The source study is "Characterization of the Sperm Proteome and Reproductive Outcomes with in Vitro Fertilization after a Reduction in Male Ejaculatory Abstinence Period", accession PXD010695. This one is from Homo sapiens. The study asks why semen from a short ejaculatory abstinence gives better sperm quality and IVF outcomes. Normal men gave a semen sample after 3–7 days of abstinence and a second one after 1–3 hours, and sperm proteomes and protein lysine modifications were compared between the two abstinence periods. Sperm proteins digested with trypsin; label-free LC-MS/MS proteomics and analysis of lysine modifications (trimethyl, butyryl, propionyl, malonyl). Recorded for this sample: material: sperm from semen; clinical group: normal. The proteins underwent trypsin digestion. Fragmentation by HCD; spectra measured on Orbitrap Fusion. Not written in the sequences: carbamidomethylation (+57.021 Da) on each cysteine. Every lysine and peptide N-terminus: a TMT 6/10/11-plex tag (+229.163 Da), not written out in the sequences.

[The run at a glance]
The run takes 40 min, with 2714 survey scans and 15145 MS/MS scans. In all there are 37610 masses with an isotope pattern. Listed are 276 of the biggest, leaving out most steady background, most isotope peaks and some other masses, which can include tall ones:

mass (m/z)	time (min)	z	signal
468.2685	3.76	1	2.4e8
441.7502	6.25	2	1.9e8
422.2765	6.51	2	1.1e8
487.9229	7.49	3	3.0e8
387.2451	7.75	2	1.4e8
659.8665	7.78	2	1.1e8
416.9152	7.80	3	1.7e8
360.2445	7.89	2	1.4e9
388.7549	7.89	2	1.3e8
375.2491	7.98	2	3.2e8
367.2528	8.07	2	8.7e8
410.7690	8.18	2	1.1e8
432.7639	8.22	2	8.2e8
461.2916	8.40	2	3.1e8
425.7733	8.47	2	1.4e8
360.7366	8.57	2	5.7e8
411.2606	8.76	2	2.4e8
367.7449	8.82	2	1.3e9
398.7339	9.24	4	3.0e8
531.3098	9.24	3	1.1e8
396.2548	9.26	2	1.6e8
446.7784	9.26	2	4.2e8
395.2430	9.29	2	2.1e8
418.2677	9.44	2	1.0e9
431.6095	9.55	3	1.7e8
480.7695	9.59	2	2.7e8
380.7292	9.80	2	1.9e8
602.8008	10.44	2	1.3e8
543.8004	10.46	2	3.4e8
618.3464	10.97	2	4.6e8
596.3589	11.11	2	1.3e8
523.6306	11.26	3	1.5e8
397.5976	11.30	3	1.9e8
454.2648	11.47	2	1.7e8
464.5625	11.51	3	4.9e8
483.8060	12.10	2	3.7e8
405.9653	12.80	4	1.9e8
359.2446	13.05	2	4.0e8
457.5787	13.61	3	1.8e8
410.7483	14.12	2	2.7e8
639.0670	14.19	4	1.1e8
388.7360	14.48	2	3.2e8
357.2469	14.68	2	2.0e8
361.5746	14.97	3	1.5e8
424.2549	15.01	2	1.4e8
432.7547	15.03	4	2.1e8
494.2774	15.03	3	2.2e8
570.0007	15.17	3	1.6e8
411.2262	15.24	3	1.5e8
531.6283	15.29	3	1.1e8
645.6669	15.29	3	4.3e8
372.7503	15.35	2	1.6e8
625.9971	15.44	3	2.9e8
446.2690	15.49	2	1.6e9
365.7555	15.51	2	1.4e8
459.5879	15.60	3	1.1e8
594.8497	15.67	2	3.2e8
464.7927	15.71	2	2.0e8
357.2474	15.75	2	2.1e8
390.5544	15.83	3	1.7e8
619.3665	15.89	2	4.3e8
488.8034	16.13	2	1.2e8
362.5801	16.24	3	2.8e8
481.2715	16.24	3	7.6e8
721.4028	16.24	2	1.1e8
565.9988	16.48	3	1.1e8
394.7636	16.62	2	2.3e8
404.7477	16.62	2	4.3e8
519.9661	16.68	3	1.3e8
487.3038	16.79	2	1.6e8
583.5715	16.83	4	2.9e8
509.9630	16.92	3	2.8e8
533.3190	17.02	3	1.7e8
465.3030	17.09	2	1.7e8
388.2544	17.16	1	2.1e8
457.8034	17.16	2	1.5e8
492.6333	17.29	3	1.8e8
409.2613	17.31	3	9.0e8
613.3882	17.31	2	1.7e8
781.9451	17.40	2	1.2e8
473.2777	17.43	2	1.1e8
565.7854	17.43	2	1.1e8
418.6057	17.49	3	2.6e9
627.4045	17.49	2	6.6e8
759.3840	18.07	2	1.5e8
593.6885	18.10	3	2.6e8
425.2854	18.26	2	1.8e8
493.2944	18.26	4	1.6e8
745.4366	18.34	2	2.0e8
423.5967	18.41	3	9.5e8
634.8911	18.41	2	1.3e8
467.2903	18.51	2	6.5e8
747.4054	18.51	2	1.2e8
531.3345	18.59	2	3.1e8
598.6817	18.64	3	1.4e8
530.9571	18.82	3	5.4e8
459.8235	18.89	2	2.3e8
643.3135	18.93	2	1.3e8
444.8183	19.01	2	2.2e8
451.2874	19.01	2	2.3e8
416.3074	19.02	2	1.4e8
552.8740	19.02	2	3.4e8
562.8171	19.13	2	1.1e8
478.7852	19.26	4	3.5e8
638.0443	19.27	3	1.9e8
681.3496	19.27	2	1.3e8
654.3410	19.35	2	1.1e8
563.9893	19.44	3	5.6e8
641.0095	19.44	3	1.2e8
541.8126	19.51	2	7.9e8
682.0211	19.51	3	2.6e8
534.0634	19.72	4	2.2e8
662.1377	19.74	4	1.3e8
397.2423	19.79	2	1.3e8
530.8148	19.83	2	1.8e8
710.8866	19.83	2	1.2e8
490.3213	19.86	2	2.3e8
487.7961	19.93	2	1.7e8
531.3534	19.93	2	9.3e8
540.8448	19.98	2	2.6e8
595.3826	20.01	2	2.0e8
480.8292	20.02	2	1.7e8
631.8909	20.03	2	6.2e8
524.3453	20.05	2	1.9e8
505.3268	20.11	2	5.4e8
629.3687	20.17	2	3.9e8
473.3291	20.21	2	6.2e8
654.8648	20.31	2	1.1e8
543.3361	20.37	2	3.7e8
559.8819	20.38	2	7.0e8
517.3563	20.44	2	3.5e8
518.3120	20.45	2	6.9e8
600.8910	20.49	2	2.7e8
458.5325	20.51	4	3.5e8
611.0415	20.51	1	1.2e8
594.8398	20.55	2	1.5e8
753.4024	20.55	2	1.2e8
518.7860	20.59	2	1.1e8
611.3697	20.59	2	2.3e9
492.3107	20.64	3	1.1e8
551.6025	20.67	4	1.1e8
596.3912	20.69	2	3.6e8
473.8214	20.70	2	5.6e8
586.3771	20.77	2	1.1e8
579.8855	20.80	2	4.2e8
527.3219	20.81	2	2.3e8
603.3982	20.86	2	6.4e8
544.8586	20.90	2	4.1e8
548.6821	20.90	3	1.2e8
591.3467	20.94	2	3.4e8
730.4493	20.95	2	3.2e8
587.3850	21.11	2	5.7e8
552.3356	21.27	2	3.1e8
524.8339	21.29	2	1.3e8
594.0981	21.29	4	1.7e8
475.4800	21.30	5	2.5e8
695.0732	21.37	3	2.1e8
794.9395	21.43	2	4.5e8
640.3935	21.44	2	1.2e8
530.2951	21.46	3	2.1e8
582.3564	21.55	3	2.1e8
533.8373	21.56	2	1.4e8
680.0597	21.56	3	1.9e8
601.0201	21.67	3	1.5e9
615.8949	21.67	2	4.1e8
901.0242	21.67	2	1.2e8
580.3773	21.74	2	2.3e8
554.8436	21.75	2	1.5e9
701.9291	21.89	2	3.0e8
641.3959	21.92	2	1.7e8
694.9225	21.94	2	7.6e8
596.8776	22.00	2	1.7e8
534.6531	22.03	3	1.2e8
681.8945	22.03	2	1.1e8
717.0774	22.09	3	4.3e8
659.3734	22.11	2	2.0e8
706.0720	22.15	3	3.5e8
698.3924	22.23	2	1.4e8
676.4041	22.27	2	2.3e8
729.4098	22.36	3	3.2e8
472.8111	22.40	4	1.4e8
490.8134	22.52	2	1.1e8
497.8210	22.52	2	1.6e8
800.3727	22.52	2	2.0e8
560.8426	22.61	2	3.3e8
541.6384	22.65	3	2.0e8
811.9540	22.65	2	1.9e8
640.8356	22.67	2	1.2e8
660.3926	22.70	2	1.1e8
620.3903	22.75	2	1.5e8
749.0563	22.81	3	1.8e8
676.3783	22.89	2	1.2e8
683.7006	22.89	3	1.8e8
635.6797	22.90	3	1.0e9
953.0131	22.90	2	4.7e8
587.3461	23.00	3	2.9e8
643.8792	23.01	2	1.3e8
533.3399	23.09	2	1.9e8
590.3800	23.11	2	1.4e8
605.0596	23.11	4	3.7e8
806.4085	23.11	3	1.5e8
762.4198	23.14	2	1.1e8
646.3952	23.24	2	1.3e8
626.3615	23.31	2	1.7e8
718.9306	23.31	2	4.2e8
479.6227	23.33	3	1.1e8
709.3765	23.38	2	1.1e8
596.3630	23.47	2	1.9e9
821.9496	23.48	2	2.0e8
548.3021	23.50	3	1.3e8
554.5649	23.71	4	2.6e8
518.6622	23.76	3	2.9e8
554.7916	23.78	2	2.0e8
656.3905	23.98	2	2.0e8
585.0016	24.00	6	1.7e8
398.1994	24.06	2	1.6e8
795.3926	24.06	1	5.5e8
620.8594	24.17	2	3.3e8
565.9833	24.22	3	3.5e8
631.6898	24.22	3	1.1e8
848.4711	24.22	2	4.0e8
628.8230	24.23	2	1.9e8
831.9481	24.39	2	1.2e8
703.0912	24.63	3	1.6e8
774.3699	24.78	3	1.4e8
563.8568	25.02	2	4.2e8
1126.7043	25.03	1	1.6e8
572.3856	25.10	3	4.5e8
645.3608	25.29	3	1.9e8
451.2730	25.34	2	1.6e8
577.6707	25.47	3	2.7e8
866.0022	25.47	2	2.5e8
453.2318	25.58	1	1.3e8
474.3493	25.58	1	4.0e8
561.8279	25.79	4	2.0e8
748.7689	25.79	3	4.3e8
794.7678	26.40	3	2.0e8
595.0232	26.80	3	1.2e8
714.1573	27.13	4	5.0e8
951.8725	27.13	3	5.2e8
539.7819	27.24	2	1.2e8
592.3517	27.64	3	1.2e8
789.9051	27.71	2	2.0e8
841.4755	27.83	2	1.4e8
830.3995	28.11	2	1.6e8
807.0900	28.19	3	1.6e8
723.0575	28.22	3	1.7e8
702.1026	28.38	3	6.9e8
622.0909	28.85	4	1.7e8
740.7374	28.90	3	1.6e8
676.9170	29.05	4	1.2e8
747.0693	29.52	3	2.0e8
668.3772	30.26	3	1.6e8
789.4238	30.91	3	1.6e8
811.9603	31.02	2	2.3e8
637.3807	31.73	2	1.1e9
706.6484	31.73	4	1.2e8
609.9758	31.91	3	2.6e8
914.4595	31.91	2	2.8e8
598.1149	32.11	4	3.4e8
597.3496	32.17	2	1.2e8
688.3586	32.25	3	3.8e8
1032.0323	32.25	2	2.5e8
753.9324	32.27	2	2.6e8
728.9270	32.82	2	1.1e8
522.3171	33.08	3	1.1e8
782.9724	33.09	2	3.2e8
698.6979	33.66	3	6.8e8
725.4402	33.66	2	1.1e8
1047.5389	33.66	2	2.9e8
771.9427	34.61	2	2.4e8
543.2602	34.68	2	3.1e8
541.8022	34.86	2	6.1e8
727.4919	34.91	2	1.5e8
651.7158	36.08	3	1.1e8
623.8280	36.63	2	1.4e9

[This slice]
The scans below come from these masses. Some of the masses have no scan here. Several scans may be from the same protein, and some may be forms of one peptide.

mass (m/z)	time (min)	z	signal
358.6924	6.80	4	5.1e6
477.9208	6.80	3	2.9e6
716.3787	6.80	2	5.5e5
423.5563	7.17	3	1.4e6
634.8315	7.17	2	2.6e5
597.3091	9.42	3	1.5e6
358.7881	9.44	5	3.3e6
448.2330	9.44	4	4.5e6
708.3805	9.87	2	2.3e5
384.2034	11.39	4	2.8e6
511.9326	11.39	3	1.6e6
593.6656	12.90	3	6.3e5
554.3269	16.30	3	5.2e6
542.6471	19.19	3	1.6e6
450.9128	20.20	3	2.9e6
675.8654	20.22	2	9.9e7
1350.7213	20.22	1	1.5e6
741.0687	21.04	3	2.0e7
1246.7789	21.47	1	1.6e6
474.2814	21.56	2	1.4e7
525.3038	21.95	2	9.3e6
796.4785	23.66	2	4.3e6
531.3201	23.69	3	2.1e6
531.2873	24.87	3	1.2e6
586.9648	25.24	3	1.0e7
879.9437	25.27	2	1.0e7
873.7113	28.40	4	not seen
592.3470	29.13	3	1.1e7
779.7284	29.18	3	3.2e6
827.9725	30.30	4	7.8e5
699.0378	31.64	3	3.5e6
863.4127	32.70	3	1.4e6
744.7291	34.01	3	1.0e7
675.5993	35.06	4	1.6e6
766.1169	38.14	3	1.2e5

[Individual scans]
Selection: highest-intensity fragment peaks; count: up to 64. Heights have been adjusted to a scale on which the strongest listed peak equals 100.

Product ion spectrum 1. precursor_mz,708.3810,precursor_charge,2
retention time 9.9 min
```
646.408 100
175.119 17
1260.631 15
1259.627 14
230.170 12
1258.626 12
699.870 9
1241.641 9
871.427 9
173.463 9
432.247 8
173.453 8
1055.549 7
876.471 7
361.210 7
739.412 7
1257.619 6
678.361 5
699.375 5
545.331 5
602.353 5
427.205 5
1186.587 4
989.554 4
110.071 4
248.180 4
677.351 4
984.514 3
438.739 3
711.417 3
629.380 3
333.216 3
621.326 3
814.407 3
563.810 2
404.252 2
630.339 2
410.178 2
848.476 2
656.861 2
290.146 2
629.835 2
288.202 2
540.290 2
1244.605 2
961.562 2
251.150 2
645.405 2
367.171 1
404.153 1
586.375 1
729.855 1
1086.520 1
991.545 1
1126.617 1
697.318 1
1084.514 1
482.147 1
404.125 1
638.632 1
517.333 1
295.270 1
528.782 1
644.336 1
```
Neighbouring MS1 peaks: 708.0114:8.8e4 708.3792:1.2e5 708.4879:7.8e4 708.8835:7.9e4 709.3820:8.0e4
Top hit: MAIGHHIHDR
Est. probability: 99%
From: Myeloid leukemia factor 1 (MLF1, P58340)
Peak assignments: {"y1": 175.119, "y2": 290.146, "y3": 427.205, "y4": 540.290, "y5": 677.351, "y6": 814.407, "y7": 871.427, "y8": 984.514, "y9": 1055.549, "b1": 361.210, "b2": 432.247, "b3": 545.331, "b4": 602.353, "b5": 739.412, "b6": 876.471, "b6 2+": 438.739, "b7": 989.554, "b8": 1126.617, "b8 2+": 563.810, "b9": 1241.641, "b9 2+": 621.326, "y3-NH3": 410.178, "a1": 333.216, "a2": 404.252, "a3": 517.333, "a5": 711.417, "a6": 848.476, "a7": 961.562, "precursor-H2O 2+": 699.375, "precursor-NH3 2+": 699.870, "immonium H": 110.071, "intact tag": 230.170}

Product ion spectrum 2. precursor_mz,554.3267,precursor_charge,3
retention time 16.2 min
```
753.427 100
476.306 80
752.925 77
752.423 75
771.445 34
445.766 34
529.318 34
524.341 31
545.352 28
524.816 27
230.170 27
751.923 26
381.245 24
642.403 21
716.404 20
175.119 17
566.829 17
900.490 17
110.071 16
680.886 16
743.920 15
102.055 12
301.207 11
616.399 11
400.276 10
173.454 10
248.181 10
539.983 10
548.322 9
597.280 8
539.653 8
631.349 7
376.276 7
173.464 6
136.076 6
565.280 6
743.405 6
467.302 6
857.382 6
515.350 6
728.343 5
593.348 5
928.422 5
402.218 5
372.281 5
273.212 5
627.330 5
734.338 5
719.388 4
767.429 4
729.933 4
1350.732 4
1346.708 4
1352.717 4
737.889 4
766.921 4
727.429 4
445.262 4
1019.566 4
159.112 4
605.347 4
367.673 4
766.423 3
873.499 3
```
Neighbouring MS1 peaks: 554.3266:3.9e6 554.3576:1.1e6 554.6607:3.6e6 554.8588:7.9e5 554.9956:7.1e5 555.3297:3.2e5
Top hit: AVEIEEQTKR
Est. probability: 99%
From: Prolactin (PRL, P01236)
Peak assignments: {"y1": 175.119, "y4 2+": 381.245, "y5 2+": 445.766, "y6": 1019.566, "y7 2+": 566.829, "y8 2+": 631.349, "y9 2+": 680.886, "b1": 301.207, "b2": 400.276, "b3": 529.318, "b4": 642.403, "b5": 771.445, "b6": 900.490, "y2-NH3": 515.350, "y3-NH3": 616.399, "y5-NH3": 873.499, "b5-H2O": 753.427, "a1": 273.212, "a2": 372.281, "precursor-H2O 3+": 548.322, "immonium E": 102.055, "intact tag": 230.170}

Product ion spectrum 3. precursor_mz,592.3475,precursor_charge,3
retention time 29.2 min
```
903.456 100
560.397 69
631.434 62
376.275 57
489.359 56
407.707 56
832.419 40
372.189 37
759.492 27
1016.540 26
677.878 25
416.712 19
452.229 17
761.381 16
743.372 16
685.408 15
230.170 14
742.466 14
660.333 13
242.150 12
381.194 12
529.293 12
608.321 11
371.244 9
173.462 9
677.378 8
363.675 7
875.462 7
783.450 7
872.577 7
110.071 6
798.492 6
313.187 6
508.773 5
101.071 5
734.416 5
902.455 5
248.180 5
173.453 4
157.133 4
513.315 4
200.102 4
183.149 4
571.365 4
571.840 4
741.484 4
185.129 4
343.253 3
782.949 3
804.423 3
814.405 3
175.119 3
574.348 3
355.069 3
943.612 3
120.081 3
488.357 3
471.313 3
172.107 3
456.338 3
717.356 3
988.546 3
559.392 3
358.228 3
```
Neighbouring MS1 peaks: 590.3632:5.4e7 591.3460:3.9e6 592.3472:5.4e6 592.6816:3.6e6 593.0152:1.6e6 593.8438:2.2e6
Top hit: QGNMTAALQAALK
Est. probability: 99%
From: Actin-related protein 2/3 complex subunit 5 (ARPC5, O15511)
Peak assignments: {"y1": 376.275, "y2": 489.359, "y3": 560.397, "y4": 631.434, "y5": 759.492, "y6": 872.577, "y7": 943.612, "b1": 358.228, "b3": 529.293, "b4": 660.333, "b5": 761.381, "b6": 832.419, "b7": 903.456, "b8": 1016.540, "y5-NH3": 742.466, "b5-H2O": 743.372, "b6-H2O": 814.405, "a6": 804.423, "a7": 875.462, "a8": 988.546, "internal-AL-CO": 157.133, "internal-QA-CO": 172.107, "internal-AL": 185.129, "internal-QA": 200.102, "internal-LQ": 242.150, "internal-ALQ": 313.187, "immonium Q": 101.071, "intact tag": 230.170}

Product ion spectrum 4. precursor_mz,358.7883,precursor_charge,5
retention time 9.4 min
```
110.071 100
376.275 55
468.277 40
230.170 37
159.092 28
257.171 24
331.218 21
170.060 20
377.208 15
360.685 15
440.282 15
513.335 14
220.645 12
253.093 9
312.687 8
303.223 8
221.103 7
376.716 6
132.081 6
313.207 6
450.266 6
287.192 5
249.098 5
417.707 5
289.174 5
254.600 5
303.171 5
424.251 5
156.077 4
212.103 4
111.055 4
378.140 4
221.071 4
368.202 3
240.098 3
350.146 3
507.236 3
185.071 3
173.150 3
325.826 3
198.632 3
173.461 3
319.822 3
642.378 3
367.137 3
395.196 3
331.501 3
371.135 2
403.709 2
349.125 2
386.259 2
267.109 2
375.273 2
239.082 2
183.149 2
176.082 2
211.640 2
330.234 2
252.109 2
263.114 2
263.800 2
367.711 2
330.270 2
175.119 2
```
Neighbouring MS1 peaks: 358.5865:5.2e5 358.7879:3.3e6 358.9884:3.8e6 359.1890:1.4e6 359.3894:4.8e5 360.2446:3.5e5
Top hit: THHDNWQEHK
Est. probability: 99%
From: Proteasome activator complex subunit 4 (PSME4, Q14997)
Peak assignments: {"y1": 376.275, "y2": 513.335, "y2 2+": 257.171, "y3": 642.378, "b1": 331.218, "b2": 468.277, "b3 2+": 303.171, "b4 2+": 360.685, "b5 2+": 417.707, "y3-H2O 2+": 312.687, "y4-H2O 2+": 376.716, "y4-NH3 2+": 377.208, "b2-H2O": 450.266, "a1": 303.223, "a2": 440.282, "internal-EH-H2O": 249.098, "internal-HD": 253.093, "internal-EH": 267.109, "internal-HDN": 367.137, "immonium H": 110.071, "immonium W": 159.092, "intact tag": 230.170}

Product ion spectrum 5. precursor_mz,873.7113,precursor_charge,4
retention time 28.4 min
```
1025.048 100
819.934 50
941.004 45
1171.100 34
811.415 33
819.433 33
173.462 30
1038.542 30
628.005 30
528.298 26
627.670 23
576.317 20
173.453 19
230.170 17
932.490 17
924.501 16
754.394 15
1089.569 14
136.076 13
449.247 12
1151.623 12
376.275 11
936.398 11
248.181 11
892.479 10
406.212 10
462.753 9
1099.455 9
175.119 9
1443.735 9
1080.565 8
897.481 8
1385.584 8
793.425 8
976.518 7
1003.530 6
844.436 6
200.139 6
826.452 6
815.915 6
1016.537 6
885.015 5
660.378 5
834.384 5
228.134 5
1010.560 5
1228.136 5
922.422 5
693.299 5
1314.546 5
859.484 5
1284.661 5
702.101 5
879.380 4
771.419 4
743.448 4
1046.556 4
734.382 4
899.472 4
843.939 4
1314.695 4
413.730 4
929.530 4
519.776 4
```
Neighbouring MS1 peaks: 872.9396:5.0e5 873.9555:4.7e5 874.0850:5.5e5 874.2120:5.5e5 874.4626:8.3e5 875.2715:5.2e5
Top hit: SPNPEGINIYEPAPPTGPTQRPLETLGNFR
Est. probability: 99%
From: F-box only protein 50 (NCCRP1, Q6ZVX7)
Peak assignments: {"y1": 175.119, "y9": 1046.556, "y14 2+": 793.425, "y16 2+": 892.479, "y17 2+": 941.004, "y17 3+": 627.670, "y18 2+": 976.518, "y19 2+": 1025.048, "y20 2+": 1089.569, "y21 2+": 1171.100, "y23 2+": 1284.661, "b3": 528.298, "b5": 754.394, "b6": 811.415, "b7": 924.501, "b8": 1038.542, "b9": 1151.623, "b10": 1314.695, "b11": 1443.735, "y8-NH3": 932.490, "y19-NH3 2+": 1016.537, "y20-H2O 2+": 1080.565, "internal-IN-CO": 200.139, "internal-IN": 228.134, "immonium Y": 136.076, "intact tag": 230.170, "y17 3+ M+1": 628.005}

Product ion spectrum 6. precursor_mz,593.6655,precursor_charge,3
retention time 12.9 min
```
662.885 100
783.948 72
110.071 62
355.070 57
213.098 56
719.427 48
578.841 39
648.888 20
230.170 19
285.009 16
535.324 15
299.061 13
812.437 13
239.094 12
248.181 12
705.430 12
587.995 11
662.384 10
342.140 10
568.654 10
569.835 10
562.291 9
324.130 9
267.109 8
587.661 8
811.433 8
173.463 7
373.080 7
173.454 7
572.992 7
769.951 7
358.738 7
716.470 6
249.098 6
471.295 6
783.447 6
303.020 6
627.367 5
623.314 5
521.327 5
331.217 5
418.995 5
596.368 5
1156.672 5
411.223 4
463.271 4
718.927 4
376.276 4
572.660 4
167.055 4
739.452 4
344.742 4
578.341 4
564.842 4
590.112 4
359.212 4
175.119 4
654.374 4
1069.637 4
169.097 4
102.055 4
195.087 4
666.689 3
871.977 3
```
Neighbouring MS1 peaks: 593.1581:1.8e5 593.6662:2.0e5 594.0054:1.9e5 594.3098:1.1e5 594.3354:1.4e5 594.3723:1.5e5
Top hit: EKPQQSPAIEHG
Est. probability: 99%
From: Myeloid leukemia factor 1 (MLF1, P58340)
Peak assignments: {"y2": 213.098, "y3": 342.140, "y6": 623.314, "b1": 359.212, "b2": 716.470, "b2 2+": 358.738, "b4 2+": 471.295, "b5": 1069.637, "b5 2+": 535.324, "b6": 1156.672, "b6 2+": 578.841, "b7 2+": 627.367, "b8 2+": 662.885, "b9 2+": 719.427, "b10 2+": 783.948, "y2-H2O": 195.087, "y3-H2O": 324.130, "b6-H2O 2+": 569.835, "b8-NH3 2+": 654.374, "a1": 331.217, "precursor-H2O 3+": 587.661, "precursor-NH3 3+": 587.995, "internal-PA": 169.097, "internal-EH-H2O": 249.098, "internal-EH": 267.109, "internal-PAIE": 411.223, "immonium E": 102.055, "immonium H": 110.071, "intact tag": 230.170}

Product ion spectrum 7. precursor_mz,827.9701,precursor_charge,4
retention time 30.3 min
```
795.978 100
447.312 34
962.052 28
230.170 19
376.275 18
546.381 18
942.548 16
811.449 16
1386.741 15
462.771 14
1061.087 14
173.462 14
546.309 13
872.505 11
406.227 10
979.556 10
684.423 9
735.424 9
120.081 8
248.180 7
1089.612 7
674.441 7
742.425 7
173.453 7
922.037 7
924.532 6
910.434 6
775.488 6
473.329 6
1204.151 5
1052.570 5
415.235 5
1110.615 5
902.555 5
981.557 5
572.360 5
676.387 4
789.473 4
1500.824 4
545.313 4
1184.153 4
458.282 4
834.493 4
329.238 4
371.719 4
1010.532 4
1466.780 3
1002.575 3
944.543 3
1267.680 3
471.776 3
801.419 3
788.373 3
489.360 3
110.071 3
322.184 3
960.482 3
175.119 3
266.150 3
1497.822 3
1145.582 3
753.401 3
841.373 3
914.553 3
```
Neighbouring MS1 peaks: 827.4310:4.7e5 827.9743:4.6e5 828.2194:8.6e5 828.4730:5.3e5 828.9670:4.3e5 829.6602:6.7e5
Top hit: ATGSPVSIFVYDVKPGAEEQTQVAK
Est. probability: 90%
From: N-terminal kinase-like protein (SCYL1, Q96KG9)
Peak assignments: {"y1": 376.275, "y2": 447.312, "y3": 546.381, "y4": 674.441, "y5": 775.488, "y11": 1386.741, "y12 2+": 872.505, "y13 2+": 922.037, "y14 2+": 979.556, "y15 2+": 1061.087, "y16 2+": 1110.615, "y17 2+": 1184.153, "b4": 546.309, "b6": 742.425, "b8": 942.548, "b9": 1089.612, "b12": 1466.780, "b14 2+": 962.052, "b20 2+": 1267.680, "y15-NH3 2+": 1052.570, "b7-H2O": 811.449, "b8-H2O": 924.532, "a8": 914.553, "internal-DVK": 572.360, "internal-YDVK": 735.424, "immonium F": 120.081, "intact tag": 230.170}

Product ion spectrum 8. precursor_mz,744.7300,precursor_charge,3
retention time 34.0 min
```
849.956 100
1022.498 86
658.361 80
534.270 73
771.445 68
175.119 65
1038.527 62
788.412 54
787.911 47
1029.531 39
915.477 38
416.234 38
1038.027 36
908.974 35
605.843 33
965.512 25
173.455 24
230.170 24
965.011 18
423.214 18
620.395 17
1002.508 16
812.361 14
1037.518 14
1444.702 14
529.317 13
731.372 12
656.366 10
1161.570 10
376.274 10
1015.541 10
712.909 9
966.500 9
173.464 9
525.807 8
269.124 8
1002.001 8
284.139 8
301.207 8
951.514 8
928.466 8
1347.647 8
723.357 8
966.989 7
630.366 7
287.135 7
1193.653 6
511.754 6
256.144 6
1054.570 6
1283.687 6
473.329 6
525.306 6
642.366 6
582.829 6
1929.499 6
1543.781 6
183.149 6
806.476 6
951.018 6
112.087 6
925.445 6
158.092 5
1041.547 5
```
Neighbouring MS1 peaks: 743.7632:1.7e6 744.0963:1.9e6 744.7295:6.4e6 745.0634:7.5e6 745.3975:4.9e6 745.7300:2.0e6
Top hit: ADLELPWRPLYDMVER
Est. probability: 99%
From: Proteasome activator complex subunit 4 (PSME4, Q14997)
Peak assignments: {"y1": 175.119, "y4": 534.270, "y6": 812.361, "y7": 925.445, "y8": 1022.498, "y8 2+": 511.754, "y11 2+": 731.372, "y12 2+": 787.911, "y14 2+": 908.974, "b1": 301.207, "b2": 416.234, "b3": 529.317, "b4": 658.361, "b5": 771.445, "b7": 1054.570, "b8 2+": 605.843, "b12 2+": 849.956, "b13 2+": 915.477, "b14 2+": 965.011, "b15 2+": 1029.531, "y1-NH3": 158.092, "y2-NH3": 287.135, "y9-NH3": 1161.570, "y10-NH3": 1347.647, "y11-NH3": 1444.702, "b8-NH3": 1193.653, "a4": 630.366, "internal-PW-CO": 256.144, "internal-PW": 284.139, "immonium R-NH3": 112.087, "intact tag": 230.170, "y12 2+ M+1": 788.412, "b14 2+ M+1": 965.512}

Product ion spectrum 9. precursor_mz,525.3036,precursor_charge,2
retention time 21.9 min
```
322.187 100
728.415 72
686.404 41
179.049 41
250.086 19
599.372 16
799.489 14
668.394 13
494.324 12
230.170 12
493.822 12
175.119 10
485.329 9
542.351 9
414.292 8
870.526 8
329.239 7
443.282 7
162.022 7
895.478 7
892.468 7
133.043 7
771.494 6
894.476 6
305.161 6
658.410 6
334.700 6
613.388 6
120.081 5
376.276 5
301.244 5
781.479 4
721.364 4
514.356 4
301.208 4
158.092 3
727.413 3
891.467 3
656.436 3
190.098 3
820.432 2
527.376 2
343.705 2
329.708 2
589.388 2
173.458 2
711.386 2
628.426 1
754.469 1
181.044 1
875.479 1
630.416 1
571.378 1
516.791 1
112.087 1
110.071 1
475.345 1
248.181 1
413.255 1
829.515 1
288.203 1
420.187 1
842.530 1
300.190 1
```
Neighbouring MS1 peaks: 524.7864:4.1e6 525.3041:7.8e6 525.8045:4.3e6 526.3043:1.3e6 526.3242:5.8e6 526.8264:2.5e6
Top hit: VNVADFR
Est. probability: 99%
From: Cilia- and flagella-associated protein 206 (CFAP206, Q8IYR0)
Peak assignments: {"y1": 175.119, "y2": 322.187, "y6": 721.364, "b1": 329.239, "b2": 443.282, "b3": 542.351, "b4": 613.388, "b5": 728.415, "b6": 875.479, "y1-NH3": 158.092, "y2-NH3": 305.161, "y3-NH3": 420.187, "b5-NH3": 711.386, "a1": 301.244, "a3": 514.356, "precursor-NH3 2+": 516.791, "immonium R-NH3": 112.087, "immonium F": 120.081, "intact tag": 230.170}

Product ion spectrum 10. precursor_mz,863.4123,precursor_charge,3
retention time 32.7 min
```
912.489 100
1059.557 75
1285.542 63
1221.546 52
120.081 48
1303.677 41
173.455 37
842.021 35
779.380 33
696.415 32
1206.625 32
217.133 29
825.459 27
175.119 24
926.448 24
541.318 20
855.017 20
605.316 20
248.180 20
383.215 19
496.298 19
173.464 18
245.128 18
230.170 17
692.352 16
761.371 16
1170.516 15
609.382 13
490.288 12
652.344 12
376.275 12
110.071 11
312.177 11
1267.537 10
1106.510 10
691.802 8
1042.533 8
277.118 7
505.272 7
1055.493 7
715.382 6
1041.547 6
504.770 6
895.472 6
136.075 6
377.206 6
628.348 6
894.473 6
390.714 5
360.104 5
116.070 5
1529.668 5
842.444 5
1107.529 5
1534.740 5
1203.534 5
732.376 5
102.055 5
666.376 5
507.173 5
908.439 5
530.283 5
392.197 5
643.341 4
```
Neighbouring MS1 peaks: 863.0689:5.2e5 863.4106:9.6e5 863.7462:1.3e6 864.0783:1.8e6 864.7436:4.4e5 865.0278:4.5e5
Top hit: M(ox)LN(deam)SSFEDDPFFSESILAHR
Est. probability: 99%
From: Myeloid leukemia factor 1 (MLF1, P58340)
Peak assignments: {"y1": 175.119, "y2": 312.177, "y3": 383.215, "y4": 496.298, "y5": 609.382, "y6": 696.415, "y7": 825.459, "y8": 912.489, "y9": 1059.557, "y9 2+": 530.283, "y10": 1206.625, "y11": 1303.677, "y11 2+": 652.344, "y19 2+": 1106.510, "b1": 377.206, "b2": 490.288, "b3": 605.316, "b4": 692.352, "b5": 779.380, "b6": 926.448, "b7": 1055.493, "b8": 1170.516, "b9": 1285.542, "b11": 1529.668, "y8-H2O": 894.473, "y9-H2O": 1041.547, "y9-NH3": 1042.533, "y11-H2O 2+": 643.341, "b3-CH4SO": 541.318, "b4-CH4SO": 628.348, "b5-CH4SO": 715.382, "b5-H2O": 761.371, "b6-H2O": 908.439, "b9-CH4SO": 1221.546, "b9-H2O": 1267.537, "internal-PF-CO": 217.133, "internal-PF": 245.128, "internal-FE": 277.118, "internal-EDD": 360.104, "internal-PFF": 392.197, "internal-FEDD": 507.173, "immonium E": 102.055, "immonium H": 110.071, "immonium F": 120.081, "intact tag": 230.170, "y8-H2O M+1": 895.472}

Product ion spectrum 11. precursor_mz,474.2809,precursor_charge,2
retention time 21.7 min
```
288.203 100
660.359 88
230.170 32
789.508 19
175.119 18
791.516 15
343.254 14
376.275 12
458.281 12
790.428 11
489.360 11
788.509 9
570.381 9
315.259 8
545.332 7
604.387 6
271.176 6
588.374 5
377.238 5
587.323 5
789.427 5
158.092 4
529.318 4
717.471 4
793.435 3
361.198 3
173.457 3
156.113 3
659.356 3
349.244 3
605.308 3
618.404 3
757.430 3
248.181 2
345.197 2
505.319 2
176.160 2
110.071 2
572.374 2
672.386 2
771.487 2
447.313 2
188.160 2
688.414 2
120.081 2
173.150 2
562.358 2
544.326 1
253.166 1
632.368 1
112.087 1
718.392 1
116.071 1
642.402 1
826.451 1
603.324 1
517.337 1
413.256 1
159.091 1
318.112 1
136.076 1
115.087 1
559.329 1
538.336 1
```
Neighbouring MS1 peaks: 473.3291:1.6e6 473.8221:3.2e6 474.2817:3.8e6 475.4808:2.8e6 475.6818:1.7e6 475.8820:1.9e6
Top hit: unknown

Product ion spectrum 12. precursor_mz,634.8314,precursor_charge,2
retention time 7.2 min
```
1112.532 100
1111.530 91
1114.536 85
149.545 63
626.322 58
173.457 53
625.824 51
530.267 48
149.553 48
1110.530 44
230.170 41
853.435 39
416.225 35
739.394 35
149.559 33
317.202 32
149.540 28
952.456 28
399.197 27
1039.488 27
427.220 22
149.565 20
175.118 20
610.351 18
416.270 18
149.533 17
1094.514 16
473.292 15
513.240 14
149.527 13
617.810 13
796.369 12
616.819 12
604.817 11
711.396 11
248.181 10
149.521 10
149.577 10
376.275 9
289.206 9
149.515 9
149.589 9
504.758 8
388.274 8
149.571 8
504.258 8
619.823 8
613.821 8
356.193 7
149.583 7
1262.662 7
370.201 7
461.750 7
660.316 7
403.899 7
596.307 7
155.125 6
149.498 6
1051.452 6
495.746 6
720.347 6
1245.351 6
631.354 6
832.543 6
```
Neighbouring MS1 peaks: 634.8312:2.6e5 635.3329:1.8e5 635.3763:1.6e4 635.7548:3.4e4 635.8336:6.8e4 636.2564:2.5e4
Top hit: SVGHENPGSR
Est. probability: 99%
From: Myeloid leukemia factor 1 (MLF1, P58340)
Peak assignments: {"y1": 175.118, "y4": 416.225, "y5": 530.267, "y7": 796.369, "y9": 952.456, "b1": 317.202, "b2": 416.270, "b3": 473.292, "b4": 610.351, "b5": 739.394, "b5 2+": 370.201, "b6": 853.435, "b6 2+": 427.220, "b8 2+": 504.258, "y4-NH3": 399.197, "y5-NH3": 513.240, "b8-NH3 2+": 495.746, "a1": 289.206, "a2": 388.274, "a5": 711.396, "precursor-H2O 2+": 625.824, "precursor-NH3 2+": 626.322, "intact tag": 230.170, "b8 2+ M+1": 504.758}

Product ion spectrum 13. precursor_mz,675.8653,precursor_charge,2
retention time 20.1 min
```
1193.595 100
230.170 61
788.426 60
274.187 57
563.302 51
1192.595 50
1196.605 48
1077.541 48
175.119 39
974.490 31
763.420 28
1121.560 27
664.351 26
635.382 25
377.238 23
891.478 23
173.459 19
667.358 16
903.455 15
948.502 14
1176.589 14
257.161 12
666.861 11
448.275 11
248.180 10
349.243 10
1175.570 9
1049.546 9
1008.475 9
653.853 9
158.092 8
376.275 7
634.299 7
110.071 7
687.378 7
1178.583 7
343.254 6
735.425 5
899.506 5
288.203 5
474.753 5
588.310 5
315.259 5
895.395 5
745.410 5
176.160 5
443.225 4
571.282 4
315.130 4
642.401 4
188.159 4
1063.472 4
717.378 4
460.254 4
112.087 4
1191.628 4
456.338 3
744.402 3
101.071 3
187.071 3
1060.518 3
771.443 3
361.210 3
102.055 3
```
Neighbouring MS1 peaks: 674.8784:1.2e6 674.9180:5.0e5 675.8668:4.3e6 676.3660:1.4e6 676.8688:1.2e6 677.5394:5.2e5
Top hit: FADTVQGEVR
Est. probability: 99%
From: Ketimine reductase mu-crystallin (CRYM, Q14894)
Peak assignments: {"y1": 175.119, "y2": 274.187, "y4": 460.254, "y5": 588.310, "y6": 687.378, "y7": 788.426, "y8": 903.455, "y9": 974.490, "b1": 377.238, "b2": 448.275, "b3": 563.302, "b4": 664.351, "b5": 763.420, "b6": 891.478, "b7": 948.502, "b8": 1077.541, "y1-NH3": 158.092, "y2-NH3": 257.161, "y4-NH3": 443.225, "y5-NH3": 571.282, "b5-H2O": 745.410, "b8-NH3": 1060.518, "a1": 349.243, "a5": 735.425, "a8": 1049.546, "precursor-H2O 2+": 666.861, "internal-AD": 187.071, "internal-QGE": 315.130, "immonium Q": 101.071, "immonium E": 102.055, "immonium R-NH3": 112.087, "intact tag": 230.170, "precursor-H2O 2+ M+1": 667.358}

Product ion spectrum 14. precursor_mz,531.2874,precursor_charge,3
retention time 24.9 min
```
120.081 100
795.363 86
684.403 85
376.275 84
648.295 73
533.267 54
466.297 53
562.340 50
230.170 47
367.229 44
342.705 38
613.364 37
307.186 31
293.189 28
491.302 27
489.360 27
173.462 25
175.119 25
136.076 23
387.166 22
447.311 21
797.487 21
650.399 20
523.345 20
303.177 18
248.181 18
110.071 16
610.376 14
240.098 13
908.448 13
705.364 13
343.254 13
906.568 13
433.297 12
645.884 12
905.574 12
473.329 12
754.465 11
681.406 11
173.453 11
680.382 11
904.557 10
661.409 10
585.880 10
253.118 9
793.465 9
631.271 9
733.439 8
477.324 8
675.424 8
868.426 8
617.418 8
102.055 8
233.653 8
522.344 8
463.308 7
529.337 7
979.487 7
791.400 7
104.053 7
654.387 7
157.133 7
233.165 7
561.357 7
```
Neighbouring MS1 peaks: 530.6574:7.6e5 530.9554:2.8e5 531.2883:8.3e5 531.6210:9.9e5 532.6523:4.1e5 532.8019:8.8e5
Top hit: HVFAIFN(deam)TEQR
Est. probability: 99%
From: Dynamin-2 (DNM2, P50570)
Peak assignments: {"y1": 175.119, "y2": 303.177, "y4": 533.267, "y5": 648.295, "y6": 795.363, "y7": 908.448, "y8": 979.487, "b1": 367.229, "b2": 466.297, "b2 2+": 233.653, "b3": 613.364, "b3 2+": 307.186, "b4": 684.403, "b4 2+": 342.705, "b5": 797.487, "y5-NH3": 631.271, "immonium E": 102.055, "immonium H": 110.071, "immonium F": 120.081, "intact tag": 230.170}

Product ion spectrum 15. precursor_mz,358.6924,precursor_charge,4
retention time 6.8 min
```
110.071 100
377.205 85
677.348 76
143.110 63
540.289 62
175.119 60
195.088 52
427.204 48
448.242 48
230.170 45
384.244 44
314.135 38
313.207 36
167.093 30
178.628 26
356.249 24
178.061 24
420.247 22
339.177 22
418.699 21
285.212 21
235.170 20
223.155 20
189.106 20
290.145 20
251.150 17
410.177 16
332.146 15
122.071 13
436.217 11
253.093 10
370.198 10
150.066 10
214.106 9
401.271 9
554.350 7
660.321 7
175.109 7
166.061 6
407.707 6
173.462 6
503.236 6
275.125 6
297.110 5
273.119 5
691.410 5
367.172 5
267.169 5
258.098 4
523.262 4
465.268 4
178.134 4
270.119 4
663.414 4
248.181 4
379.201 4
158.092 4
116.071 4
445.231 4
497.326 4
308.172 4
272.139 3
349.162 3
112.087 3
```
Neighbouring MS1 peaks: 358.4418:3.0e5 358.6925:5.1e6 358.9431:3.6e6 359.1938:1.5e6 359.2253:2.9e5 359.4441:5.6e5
Relative to scan 1, the neutral mass is about 15.99 Da heavier. Recurring here: that scan's y1, y2, y3, y4 and y5. Moved by the same mass: scan 1's b1 to 377.205, b2 to 448.242.
Top hit: M(ox)AIGHHIHDR
Est. probability: 99%
From: Myeloid leukemia factor 1 (MLF1, P58340)
Peak assignments: {"y1": 175.119, "y2": 290.145, "y3": 427.204, "y3 2+": 214.106, "y4": 540.289, "y5": 677.348, "y5 2+": 339.177, "y6 2+": 407.707, "y6 3+": 272.139, "y7 2+": 436.217, "b1": 377.205, "b2": 448.242, "y1-NH3": 158.092, "y2-NH3": 273.119, "y3-NH3": 410.177, "y4-NH3": 523.262, "y5-NH3": 660.321, "b2-CH4SO": 384.244, "b3-CH4SO": 497.326, "b4-CH4SO": 554.350, "b5-CH4SO": 691.410, "a2": 420.247, "internal-GH-CO": 167.093, "internal-GH": 195.088, "internal-HI-CO": 223.155, "internal-HI": 251.150, "internal-HD": 253.093, "internal-HH": 275.125, "internal-IGH": 308.172, "internal-GHH": 332.146, "internal-IGHH": 445.231, "internal-HIHD": 503.236, "immonium H": 110.071, "immonium R-NH3": 112.087, "intact tag": 230.170}

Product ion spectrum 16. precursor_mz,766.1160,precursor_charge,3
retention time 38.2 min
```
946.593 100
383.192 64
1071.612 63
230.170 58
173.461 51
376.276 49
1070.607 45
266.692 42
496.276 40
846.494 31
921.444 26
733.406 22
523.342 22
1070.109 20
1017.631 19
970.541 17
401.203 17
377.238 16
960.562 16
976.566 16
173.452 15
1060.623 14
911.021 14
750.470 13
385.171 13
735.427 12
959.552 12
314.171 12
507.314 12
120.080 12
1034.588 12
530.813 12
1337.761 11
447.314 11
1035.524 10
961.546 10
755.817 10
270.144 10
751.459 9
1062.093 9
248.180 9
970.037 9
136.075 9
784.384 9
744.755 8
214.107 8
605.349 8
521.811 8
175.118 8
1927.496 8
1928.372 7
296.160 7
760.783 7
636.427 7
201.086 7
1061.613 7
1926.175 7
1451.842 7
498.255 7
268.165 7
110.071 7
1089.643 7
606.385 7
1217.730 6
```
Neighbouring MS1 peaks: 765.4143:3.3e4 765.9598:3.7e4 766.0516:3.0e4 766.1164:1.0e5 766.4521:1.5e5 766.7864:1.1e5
Top hit: FVEQLITFLSLEDRK
Est. probability: 99%
From: Proteasome activator complex subunit 4 (PSME4, Q14997)
Peak assignments: {"y1": 376.276, "y2 2+": 266.692, "y6": 976.566, "y7": 1089.643, "y9": 1337.761, "y13 2+": 911.021, "y14 2+": 960.562, "b1": 377.238, "b3": 605.349, "b4": 733.406, "b5": 846.494, "b7": 1060.623, "immonium F": 120.080, "intact tag": 230.170}

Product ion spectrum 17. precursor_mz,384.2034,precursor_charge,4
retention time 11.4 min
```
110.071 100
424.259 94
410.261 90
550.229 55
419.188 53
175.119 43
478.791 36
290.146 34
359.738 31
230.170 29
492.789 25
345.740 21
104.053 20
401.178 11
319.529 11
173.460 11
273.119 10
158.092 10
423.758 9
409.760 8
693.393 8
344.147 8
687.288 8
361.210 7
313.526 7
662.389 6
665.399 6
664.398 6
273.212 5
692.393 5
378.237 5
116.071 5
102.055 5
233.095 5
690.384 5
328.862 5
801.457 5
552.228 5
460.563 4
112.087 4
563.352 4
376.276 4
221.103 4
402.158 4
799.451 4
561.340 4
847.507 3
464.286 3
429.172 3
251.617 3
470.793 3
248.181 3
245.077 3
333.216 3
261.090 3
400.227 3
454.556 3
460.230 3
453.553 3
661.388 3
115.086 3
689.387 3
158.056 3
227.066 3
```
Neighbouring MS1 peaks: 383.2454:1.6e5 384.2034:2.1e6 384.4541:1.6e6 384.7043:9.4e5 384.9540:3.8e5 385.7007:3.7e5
Top hit: MKEHMEDR
Est. probability: 99%
From: Cilia- and flagella-associated protein 206 (CFAP206, Q8IYR0)
Peak assignments: {"y1": 175.119, "y2": 290.146, "y3": 419.188, "y4": 550.229, "y5": 687.288, "y5 2+": 344.147, "b1": 361.210, "b2 2+": 359.738, "b3": 847.507, "b3 2+": 424.259, "b4 2+": 492.789, "b4 3+": 328.862, "y1-NH3": 158.092, "y2-NH3": 273.119, "y3-H2O": 401.178, "y3-NH3": 402.158, "a1": 333.216, "internal-ED-H2O": 227.066, "internal-ME-CO": 233.095, "internal-ED": 245.077, "internal-ME": 261.090, "immonium E": 102.055, "immonium M": 104.053, "immonium H": 110.071, "immonium R-NH3": 112.087, "intact tag": 230.170}

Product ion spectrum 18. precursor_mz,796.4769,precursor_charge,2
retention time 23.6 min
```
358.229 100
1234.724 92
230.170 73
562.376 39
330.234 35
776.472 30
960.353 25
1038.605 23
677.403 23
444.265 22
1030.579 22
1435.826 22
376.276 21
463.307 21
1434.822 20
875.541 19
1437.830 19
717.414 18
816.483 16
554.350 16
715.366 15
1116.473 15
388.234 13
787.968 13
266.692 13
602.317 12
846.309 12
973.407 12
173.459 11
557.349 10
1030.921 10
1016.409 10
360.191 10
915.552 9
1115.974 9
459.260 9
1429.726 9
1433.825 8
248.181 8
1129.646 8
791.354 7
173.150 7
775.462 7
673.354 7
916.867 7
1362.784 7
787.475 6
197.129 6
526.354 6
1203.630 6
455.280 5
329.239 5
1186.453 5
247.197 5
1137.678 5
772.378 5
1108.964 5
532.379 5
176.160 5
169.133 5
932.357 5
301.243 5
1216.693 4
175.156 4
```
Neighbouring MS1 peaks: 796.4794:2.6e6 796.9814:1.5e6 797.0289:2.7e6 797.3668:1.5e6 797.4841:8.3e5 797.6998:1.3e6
Top hit: QPVYVVDVSK
Est. probability: 99%
From: NADH dehydrogenase [ubiquinone] 1 alpha subcomplex subunit 9, mitochondrial (NDUFA9, Q16795)
Peak assignments: {"y1": 376.276, "y2": 463.307, "y3": 562.376, "y4": 677.403, "y5": 776.472, "y6": 875.541, "y7": 1038.605, "y8": 1137.678, "y9": 1234.724, "b1": 358.229, "b2": 455.280, "b3": 554.350, "b4": 717.414, "b5": 816.483, "b6": 915.552, "b7": 1030.579, "b8": 1129.646, "a1": 330.234, "a3": 526.354, "precursor-H2O 2+": 787.475, "precursor-NH3 2+": 787.968, "internal-PV-CO": 169.133, "internal-PV": 197.129, "internal-PVY": 360.191, "internal-PVYV": 459.260, "internal-PVYVVD": 673.354, "intact tag": 230.170}

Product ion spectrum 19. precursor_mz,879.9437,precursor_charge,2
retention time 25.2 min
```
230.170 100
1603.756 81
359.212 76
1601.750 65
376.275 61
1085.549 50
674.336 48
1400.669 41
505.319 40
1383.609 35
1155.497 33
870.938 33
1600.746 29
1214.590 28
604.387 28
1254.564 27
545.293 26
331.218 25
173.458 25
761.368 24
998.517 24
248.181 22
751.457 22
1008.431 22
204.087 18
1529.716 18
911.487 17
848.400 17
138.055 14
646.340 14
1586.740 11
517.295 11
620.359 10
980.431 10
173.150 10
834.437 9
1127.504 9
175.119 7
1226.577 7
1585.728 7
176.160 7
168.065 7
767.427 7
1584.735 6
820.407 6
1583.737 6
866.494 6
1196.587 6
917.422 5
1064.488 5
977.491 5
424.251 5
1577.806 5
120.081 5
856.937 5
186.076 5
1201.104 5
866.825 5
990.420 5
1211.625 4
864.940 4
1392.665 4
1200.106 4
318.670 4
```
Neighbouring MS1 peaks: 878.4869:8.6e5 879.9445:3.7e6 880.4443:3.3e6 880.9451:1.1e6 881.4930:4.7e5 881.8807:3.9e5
Top hit: EWESSCFVEK
Est. probability: 99%
From: Proteasome activator complex subunit 4 (PSME4, Q14997)
Peak assignments: {"y1": 376.275, "y2": 505.319, "y3": 604.387, "y4": 751.457, "y5": 911.487, "y6": 998.517, "y7": 1085.549, "y8": 1214.590, "y9": 1400.669, "b1": 359.212, "b2": 545.293, "b3": 674.336, "b4": 761.368, "b5": 848.400, "b6": 1008.431, "b7": 1155.497, "b8": 1254.564, "b9": 1383.609, "y8-H2O": 1196.587, "b6-H2O": 990.420, "a1": 331.218, "a2": 517.295, "a3": 646.340, "a5": 820.407, "a6": 980.431, "a7": 1127.504, "a8": 1226.577, "precursor-H2O 2+": 870.938, "immonium F": 120.081, "intact tag": 230.170}

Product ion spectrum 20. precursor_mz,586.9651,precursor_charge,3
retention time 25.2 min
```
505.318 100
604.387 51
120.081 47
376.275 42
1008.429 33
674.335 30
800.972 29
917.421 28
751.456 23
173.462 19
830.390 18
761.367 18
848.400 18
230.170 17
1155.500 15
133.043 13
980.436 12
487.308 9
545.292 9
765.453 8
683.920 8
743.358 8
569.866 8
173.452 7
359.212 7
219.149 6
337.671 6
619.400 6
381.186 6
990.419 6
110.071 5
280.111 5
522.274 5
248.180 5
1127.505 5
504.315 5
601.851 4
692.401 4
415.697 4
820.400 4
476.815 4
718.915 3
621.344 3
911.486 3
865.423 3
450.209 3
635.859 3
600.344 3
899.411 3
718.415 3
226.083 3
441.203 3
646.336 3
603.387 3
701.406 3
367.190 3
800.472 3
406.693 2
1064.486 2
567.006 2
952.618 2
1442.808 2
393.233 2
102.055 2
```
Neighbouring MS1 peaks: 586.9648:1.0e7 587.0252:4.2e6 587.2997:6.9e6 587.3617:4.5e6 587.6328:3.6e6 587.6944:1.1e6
The same neutral mass as scan 19, in a different charge state and at about the same time. Recurring here: scan 19's b5, b6, b7, y1, y2, y3, y4 and y5.
Top hit: EWESSCFVEK
Est. probability: 99%
From: Proteasome activator complex subunit 4 (PSME4, Q14997)
Peak assignments: {"y1": 376.275, "y2": 505.318, "y3": 604.387, "y4": 751.456, "y5": 911.486, "b1": 359.212, "b2": 545.292, "b3": 674.335, "b4": 761.367, "b5": 848.400, "b6": 1008.429, "b7": 1155.500, "y2-H2O": 487.308, "b4-H2O": 743.358, "b5-H2O": 830.390, "b6-H2O": 990.419, "a3": 646.336, "a5": 820.400, "a6": 980.436, "a7": 1127.505, "immonium E": 102.055, "immonium F": 120.081, "immonium C(cam)": 133.043, "intact tag": 230.170}

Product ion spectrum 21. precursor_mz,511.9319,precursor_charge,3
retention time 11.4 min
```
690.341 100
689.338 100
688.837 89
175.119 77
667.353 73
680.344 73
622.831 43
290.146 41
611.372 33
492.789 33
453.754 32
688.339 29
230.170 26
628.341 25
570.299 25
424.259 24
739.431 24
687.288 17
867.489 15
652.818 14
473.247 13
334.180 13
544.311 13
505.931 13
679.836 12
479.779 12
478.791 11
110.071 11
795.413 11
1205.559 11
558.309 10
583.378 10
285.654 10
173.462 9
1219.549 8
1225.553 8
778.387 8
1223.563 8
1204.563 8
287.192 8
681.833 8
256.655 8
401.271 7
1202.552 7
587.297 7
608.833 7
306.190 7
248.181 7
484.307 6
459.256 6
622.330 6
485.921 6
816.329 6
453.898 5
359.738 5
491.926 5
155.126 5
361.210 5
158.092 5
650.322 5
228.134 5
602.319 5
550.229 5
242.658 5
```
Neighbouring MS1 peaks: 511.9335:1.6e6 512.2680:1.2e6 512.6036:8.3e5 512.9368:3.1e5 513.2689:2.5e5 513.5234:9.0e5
The same neutral mass as scan 17, in a different charge state and at about the same time. Recurring here: scan 17's b1, b2 2+, b3 2+, b4 2+, y1, y2, y4 and y5.
Top hit: MKEHMEDR
Est. probability: 90%
From: Cilia- and flagella-associated protein 206 (CFAP206, Q8IYR0)
Peak assignments: {"y1": 175.119, "y2": 290.146, "y4": 550.229, "y5": 687.288, "y6": 816.329, "y7 2+": 587.297, "b1": 361.210, "b2 2+": 359.738, "b3 2+": 424.259, "b4 2+": 492.789, "b5 2+": 558.309, "b6 2+": 622.831, "b7 2+": 680.344, "y1-NH3": 158.092, "precursor-H2O 3+": 505.931, "immonium H": 110.071, "intact tag": 230.170}

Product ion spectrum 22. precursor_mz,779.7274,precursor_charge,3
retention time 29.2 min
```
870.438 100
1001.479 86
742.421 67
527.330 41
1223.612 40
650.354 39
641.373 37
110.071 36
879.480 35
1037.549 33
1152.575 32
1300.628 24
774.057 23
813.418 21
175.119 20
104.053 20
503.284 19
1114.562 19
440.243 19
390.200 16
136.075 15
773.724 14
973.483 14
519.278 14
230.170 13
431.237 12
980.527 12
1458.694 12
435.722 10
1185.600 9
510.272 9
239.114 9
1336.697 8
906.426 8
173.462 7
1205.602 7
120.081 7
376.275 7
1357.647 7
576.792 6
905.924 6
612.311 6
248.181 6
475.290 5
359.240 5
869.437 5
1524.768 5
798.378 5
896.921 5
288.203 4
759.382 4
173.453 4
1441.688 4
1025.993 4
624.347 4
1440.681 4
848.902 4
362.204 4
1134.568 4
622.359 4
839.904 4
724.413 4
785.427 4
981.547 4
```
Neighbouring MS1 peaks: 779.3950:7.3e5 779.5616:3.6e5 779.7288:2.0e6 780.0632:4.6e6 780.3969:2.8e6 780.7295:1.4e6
Top hit: CIFYGMIADGTHTNPAALR
Est. probability: 99%
From: Isoform 2 of N-acetylglucosamine-6-phosphate deacetylase (AMDHD2, Q9Y303-2) (or a close relative)
Peak assignments: {"y1": 175.119, "y2": 288.203, "y3": 359.240, "y5": 527.330, "y6": 641.373, "y7": 742.421, "y8": 879.480, "y8 2+": 440.243, "y9": 980.527, "y10": 1037.549, "y10 2+": 519.278, "y11": 1152.575, "y11 2+": 576.792, "y12": 1223.612, "y12 2+": 612.311, "y13": 1336.697, "y15": 1524.768, "b1": 390.200, "b2": 503.284, "b3": 650.354, "b4": 813.418, "b5": 870.438, "b6": 1001.479, "b7": 1114.562, "b8": 1185.600, "b9": 1300.628, "b10": 1357.647, "b11": 1458.694, "b12 2+": 798.378, "b13 2+": 848.902, "b14 2+": 905.924, "y6-NH3": 624.347, "y7-H2O": 724.413, "y8-H2O 2+": 431.237, "y10-H2O 2+": 510.272, "y11-H2O": 1134.568, "y12-H2O": 1205.602, "b11-H2O": 1440.681, "b13-H2O 2+": 839.904, "b14-H2O 2+": 896.921, "a1": 362.204, "a2": 475.290, "a3": 622.359, "a6": 973.483, "precursor-H2O 3+": 773.724, "precursor-NH3 3+": 774.057, "internal-TH": 239.114, "immonium M": 104.053, "immonium H": 110.071, "immonium F": 120.081, "immonium Y": 136.075, "intact tag": 230.170, "b14 2+ M+1": 906.426, "b11-H2O M+1": 1441.688}

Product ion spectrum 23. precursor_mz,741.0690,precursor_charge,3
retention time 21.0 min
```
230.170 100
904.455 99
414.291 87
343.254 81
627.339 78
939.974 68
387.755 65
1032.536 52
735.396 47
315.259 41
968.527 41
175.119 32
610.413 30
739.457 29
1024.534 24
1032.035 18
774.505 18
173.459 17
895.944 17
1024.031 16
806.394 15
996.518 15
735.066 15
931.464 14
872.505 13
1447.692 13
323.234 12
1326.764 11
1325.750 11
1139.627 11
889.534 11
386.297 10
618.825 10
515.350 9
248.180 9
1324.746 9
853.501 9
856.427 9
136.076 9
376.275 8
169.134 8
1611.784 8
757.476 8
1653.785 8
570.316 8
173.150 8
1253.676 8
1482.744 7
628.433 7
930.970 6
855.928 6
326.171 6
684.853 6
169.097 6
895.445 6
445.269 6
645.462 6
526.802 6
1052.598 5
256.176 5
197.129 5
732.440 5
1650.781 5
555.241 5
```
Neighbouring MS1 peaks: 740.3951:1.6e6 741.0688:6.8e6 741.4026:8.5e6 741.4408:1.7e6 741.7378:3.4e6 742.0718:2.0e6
Top hit: IAPVENDNSYDELKR
Est. probability: 99%
From: Proteasome activator complex subunit 4 (PSME4, Q14997)
Peak assignments: {"y1": 175.119, "y3": 645.462, "y3 2+": 323.234, "y4": 774.505, "y4 2+": 387.755, "y5": 889.534, "y5 2+": 445.269, "y6": 1052.598, "y6 2+": 526.802, "y7": 1139.627, "y7 2+": 570.316, "y8": 1253.676, "y8 2+": 627.339, "y9 2+": 684.853, "y10": 1482.744, "y11": 1611.784, "y11 2+": 806.394, "y12 2+": 855.928, "y13 2+": 904.455, "y14 2+": 939.974, "b1": 343.254, "b2": 414.291, "b4": 610.413, "b5": 739.457, "b6": 853.501, "b7": 968.527, "b11": 1447.692, "y2-NH3": 515.350, "y3-NH3": 628.433, "y4-NH3": 757.476, "y5-NH3": 872.505, "y8-NH3 2+": 618.825, "y13-H2O 2+": 895.445, "y13-NH3 2+": 895.944, "y14-H2O 2+": 930.970, "y14-NH3 2+": 931.464, "a1": 315.259, "a2": 386.297, "precursor-H2O 3+": 735.066, "precursor-NH3 3+": 735.396, "internal-AP": 169.097, "internal-PV-CO": 169.134, "internal-PV": 197.129, "internal-PVE": 326.171, "internal-PVEND": 555.241, "immonium Y": 136.076, "intact tag": 230.170, "y12 2+ M+1": 856.427}

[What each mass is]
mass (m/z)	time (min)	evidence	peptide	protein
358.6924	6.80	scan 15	M(ox)AIGHHIHDR	MLF1
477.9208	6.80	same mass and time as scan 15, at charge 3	M(ox)AIGHHIHDR	MLF1
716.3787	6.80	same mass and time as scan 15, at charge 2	M(ox)AIGHHIHDR	MLF1
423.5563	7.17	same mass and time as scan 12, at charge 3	SVGHENPGSR	MLF1
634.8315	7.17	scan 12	SVGHENPGSR	MLF1
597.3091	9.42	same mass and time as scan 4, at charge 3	THHDNWQEHK	PSME4
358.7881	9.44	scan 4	THHDNWQEHK	PSME4
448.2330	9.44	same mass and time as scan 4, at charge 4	THHDNWQEHK	PSME4
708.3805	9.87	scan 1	MAIGHHIHDR	MLF1
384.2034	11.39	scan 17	MKEHMEDR	CFAP206
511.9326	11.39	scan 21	MKEHMEDR	CFAP206
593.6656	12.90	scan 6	EKPQQSPAIEHG	MLF1
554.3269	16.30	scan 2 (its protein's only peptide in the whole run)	AVEIEEQTKR	PRL (rests on one peptide)
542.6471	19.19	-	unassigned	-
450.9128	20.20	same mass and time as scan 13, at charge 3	FADTVQGEVR	CRYM
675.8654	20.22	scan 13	FADTVQGEVR	CRYM
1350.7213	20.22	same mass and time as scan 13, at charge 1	FADTVQGEVR	CRYM
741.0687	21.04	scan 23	IAPVENDNSYDELKR	PSME4
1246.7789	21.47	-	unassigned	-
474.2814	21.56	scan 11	unassigned	-
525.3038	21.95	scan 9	VNVADFR	CFAP206
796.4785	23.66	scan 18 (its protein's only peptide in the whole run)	QPVYVVDVSK	NDUFA9 (rests on one peptide)
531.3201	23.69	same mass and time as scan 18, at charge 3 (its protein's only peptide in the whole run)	QPVYVVDVSK	NDUFA9 (rests on one peptide)
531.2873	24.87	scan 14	HVFAIFN(deam)TEQR	DNM2
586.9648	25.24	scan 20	EWESSCFVEK	PSME4
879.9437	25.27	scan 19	EWESSCFVEK	PSME4
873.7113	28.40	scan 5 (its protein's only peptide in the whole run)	SPNPEGINIYEPAPPTGPTQRPLETLGNFR	NCCRP1 (rests on one peptide)
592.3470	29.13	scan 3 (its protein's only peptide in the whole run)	QGNMTAALQAALK	ARPC5 (rests on one peptide)
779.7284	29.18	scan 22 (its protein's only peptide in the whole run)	CIFYGMIADGTHTNPAALR	AMDHD2 (or a close relative) (rests on one peptide)
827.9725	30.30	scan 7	ATGSPVSIFVYDVKPGAEEQTQVAK	SCYL1
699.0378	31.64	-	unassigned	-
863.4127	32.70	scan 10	M(ox)LN(deam)SSFEDDPFFSESILAHR	MLF1
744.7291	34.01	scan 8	ADLELPWRPLYDMVER	PSME4
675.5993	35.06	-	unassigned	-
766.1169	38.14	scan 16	FVEQLITFLSLEDRK	PSME4

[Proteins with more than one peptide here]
- Scans 1, 6, 10, 12 and 15: 4 peptides of Myeloid leukemia factor 1 (MLF1, P58340). These scans cover residues 4-23, 154-163, 220-229 and 235-246 of its 268 residues.
- Scans 4, 8, 16, 19, 20 and 23: 5 peptides of Proteasome activator complex subunit 4 (PSME4, Q14997). These scans cover residues 136-151, 1262-1271, 1318-1332, 1606-1620 and 1812-1821 of its 1843 residues.
- Scans 9, 17 and 21: 2 peptides of Cilia- and flagella-associated protein 206 (CFAP206, Q8IYR0). These scans cover residues 382-396 of its 622 residues.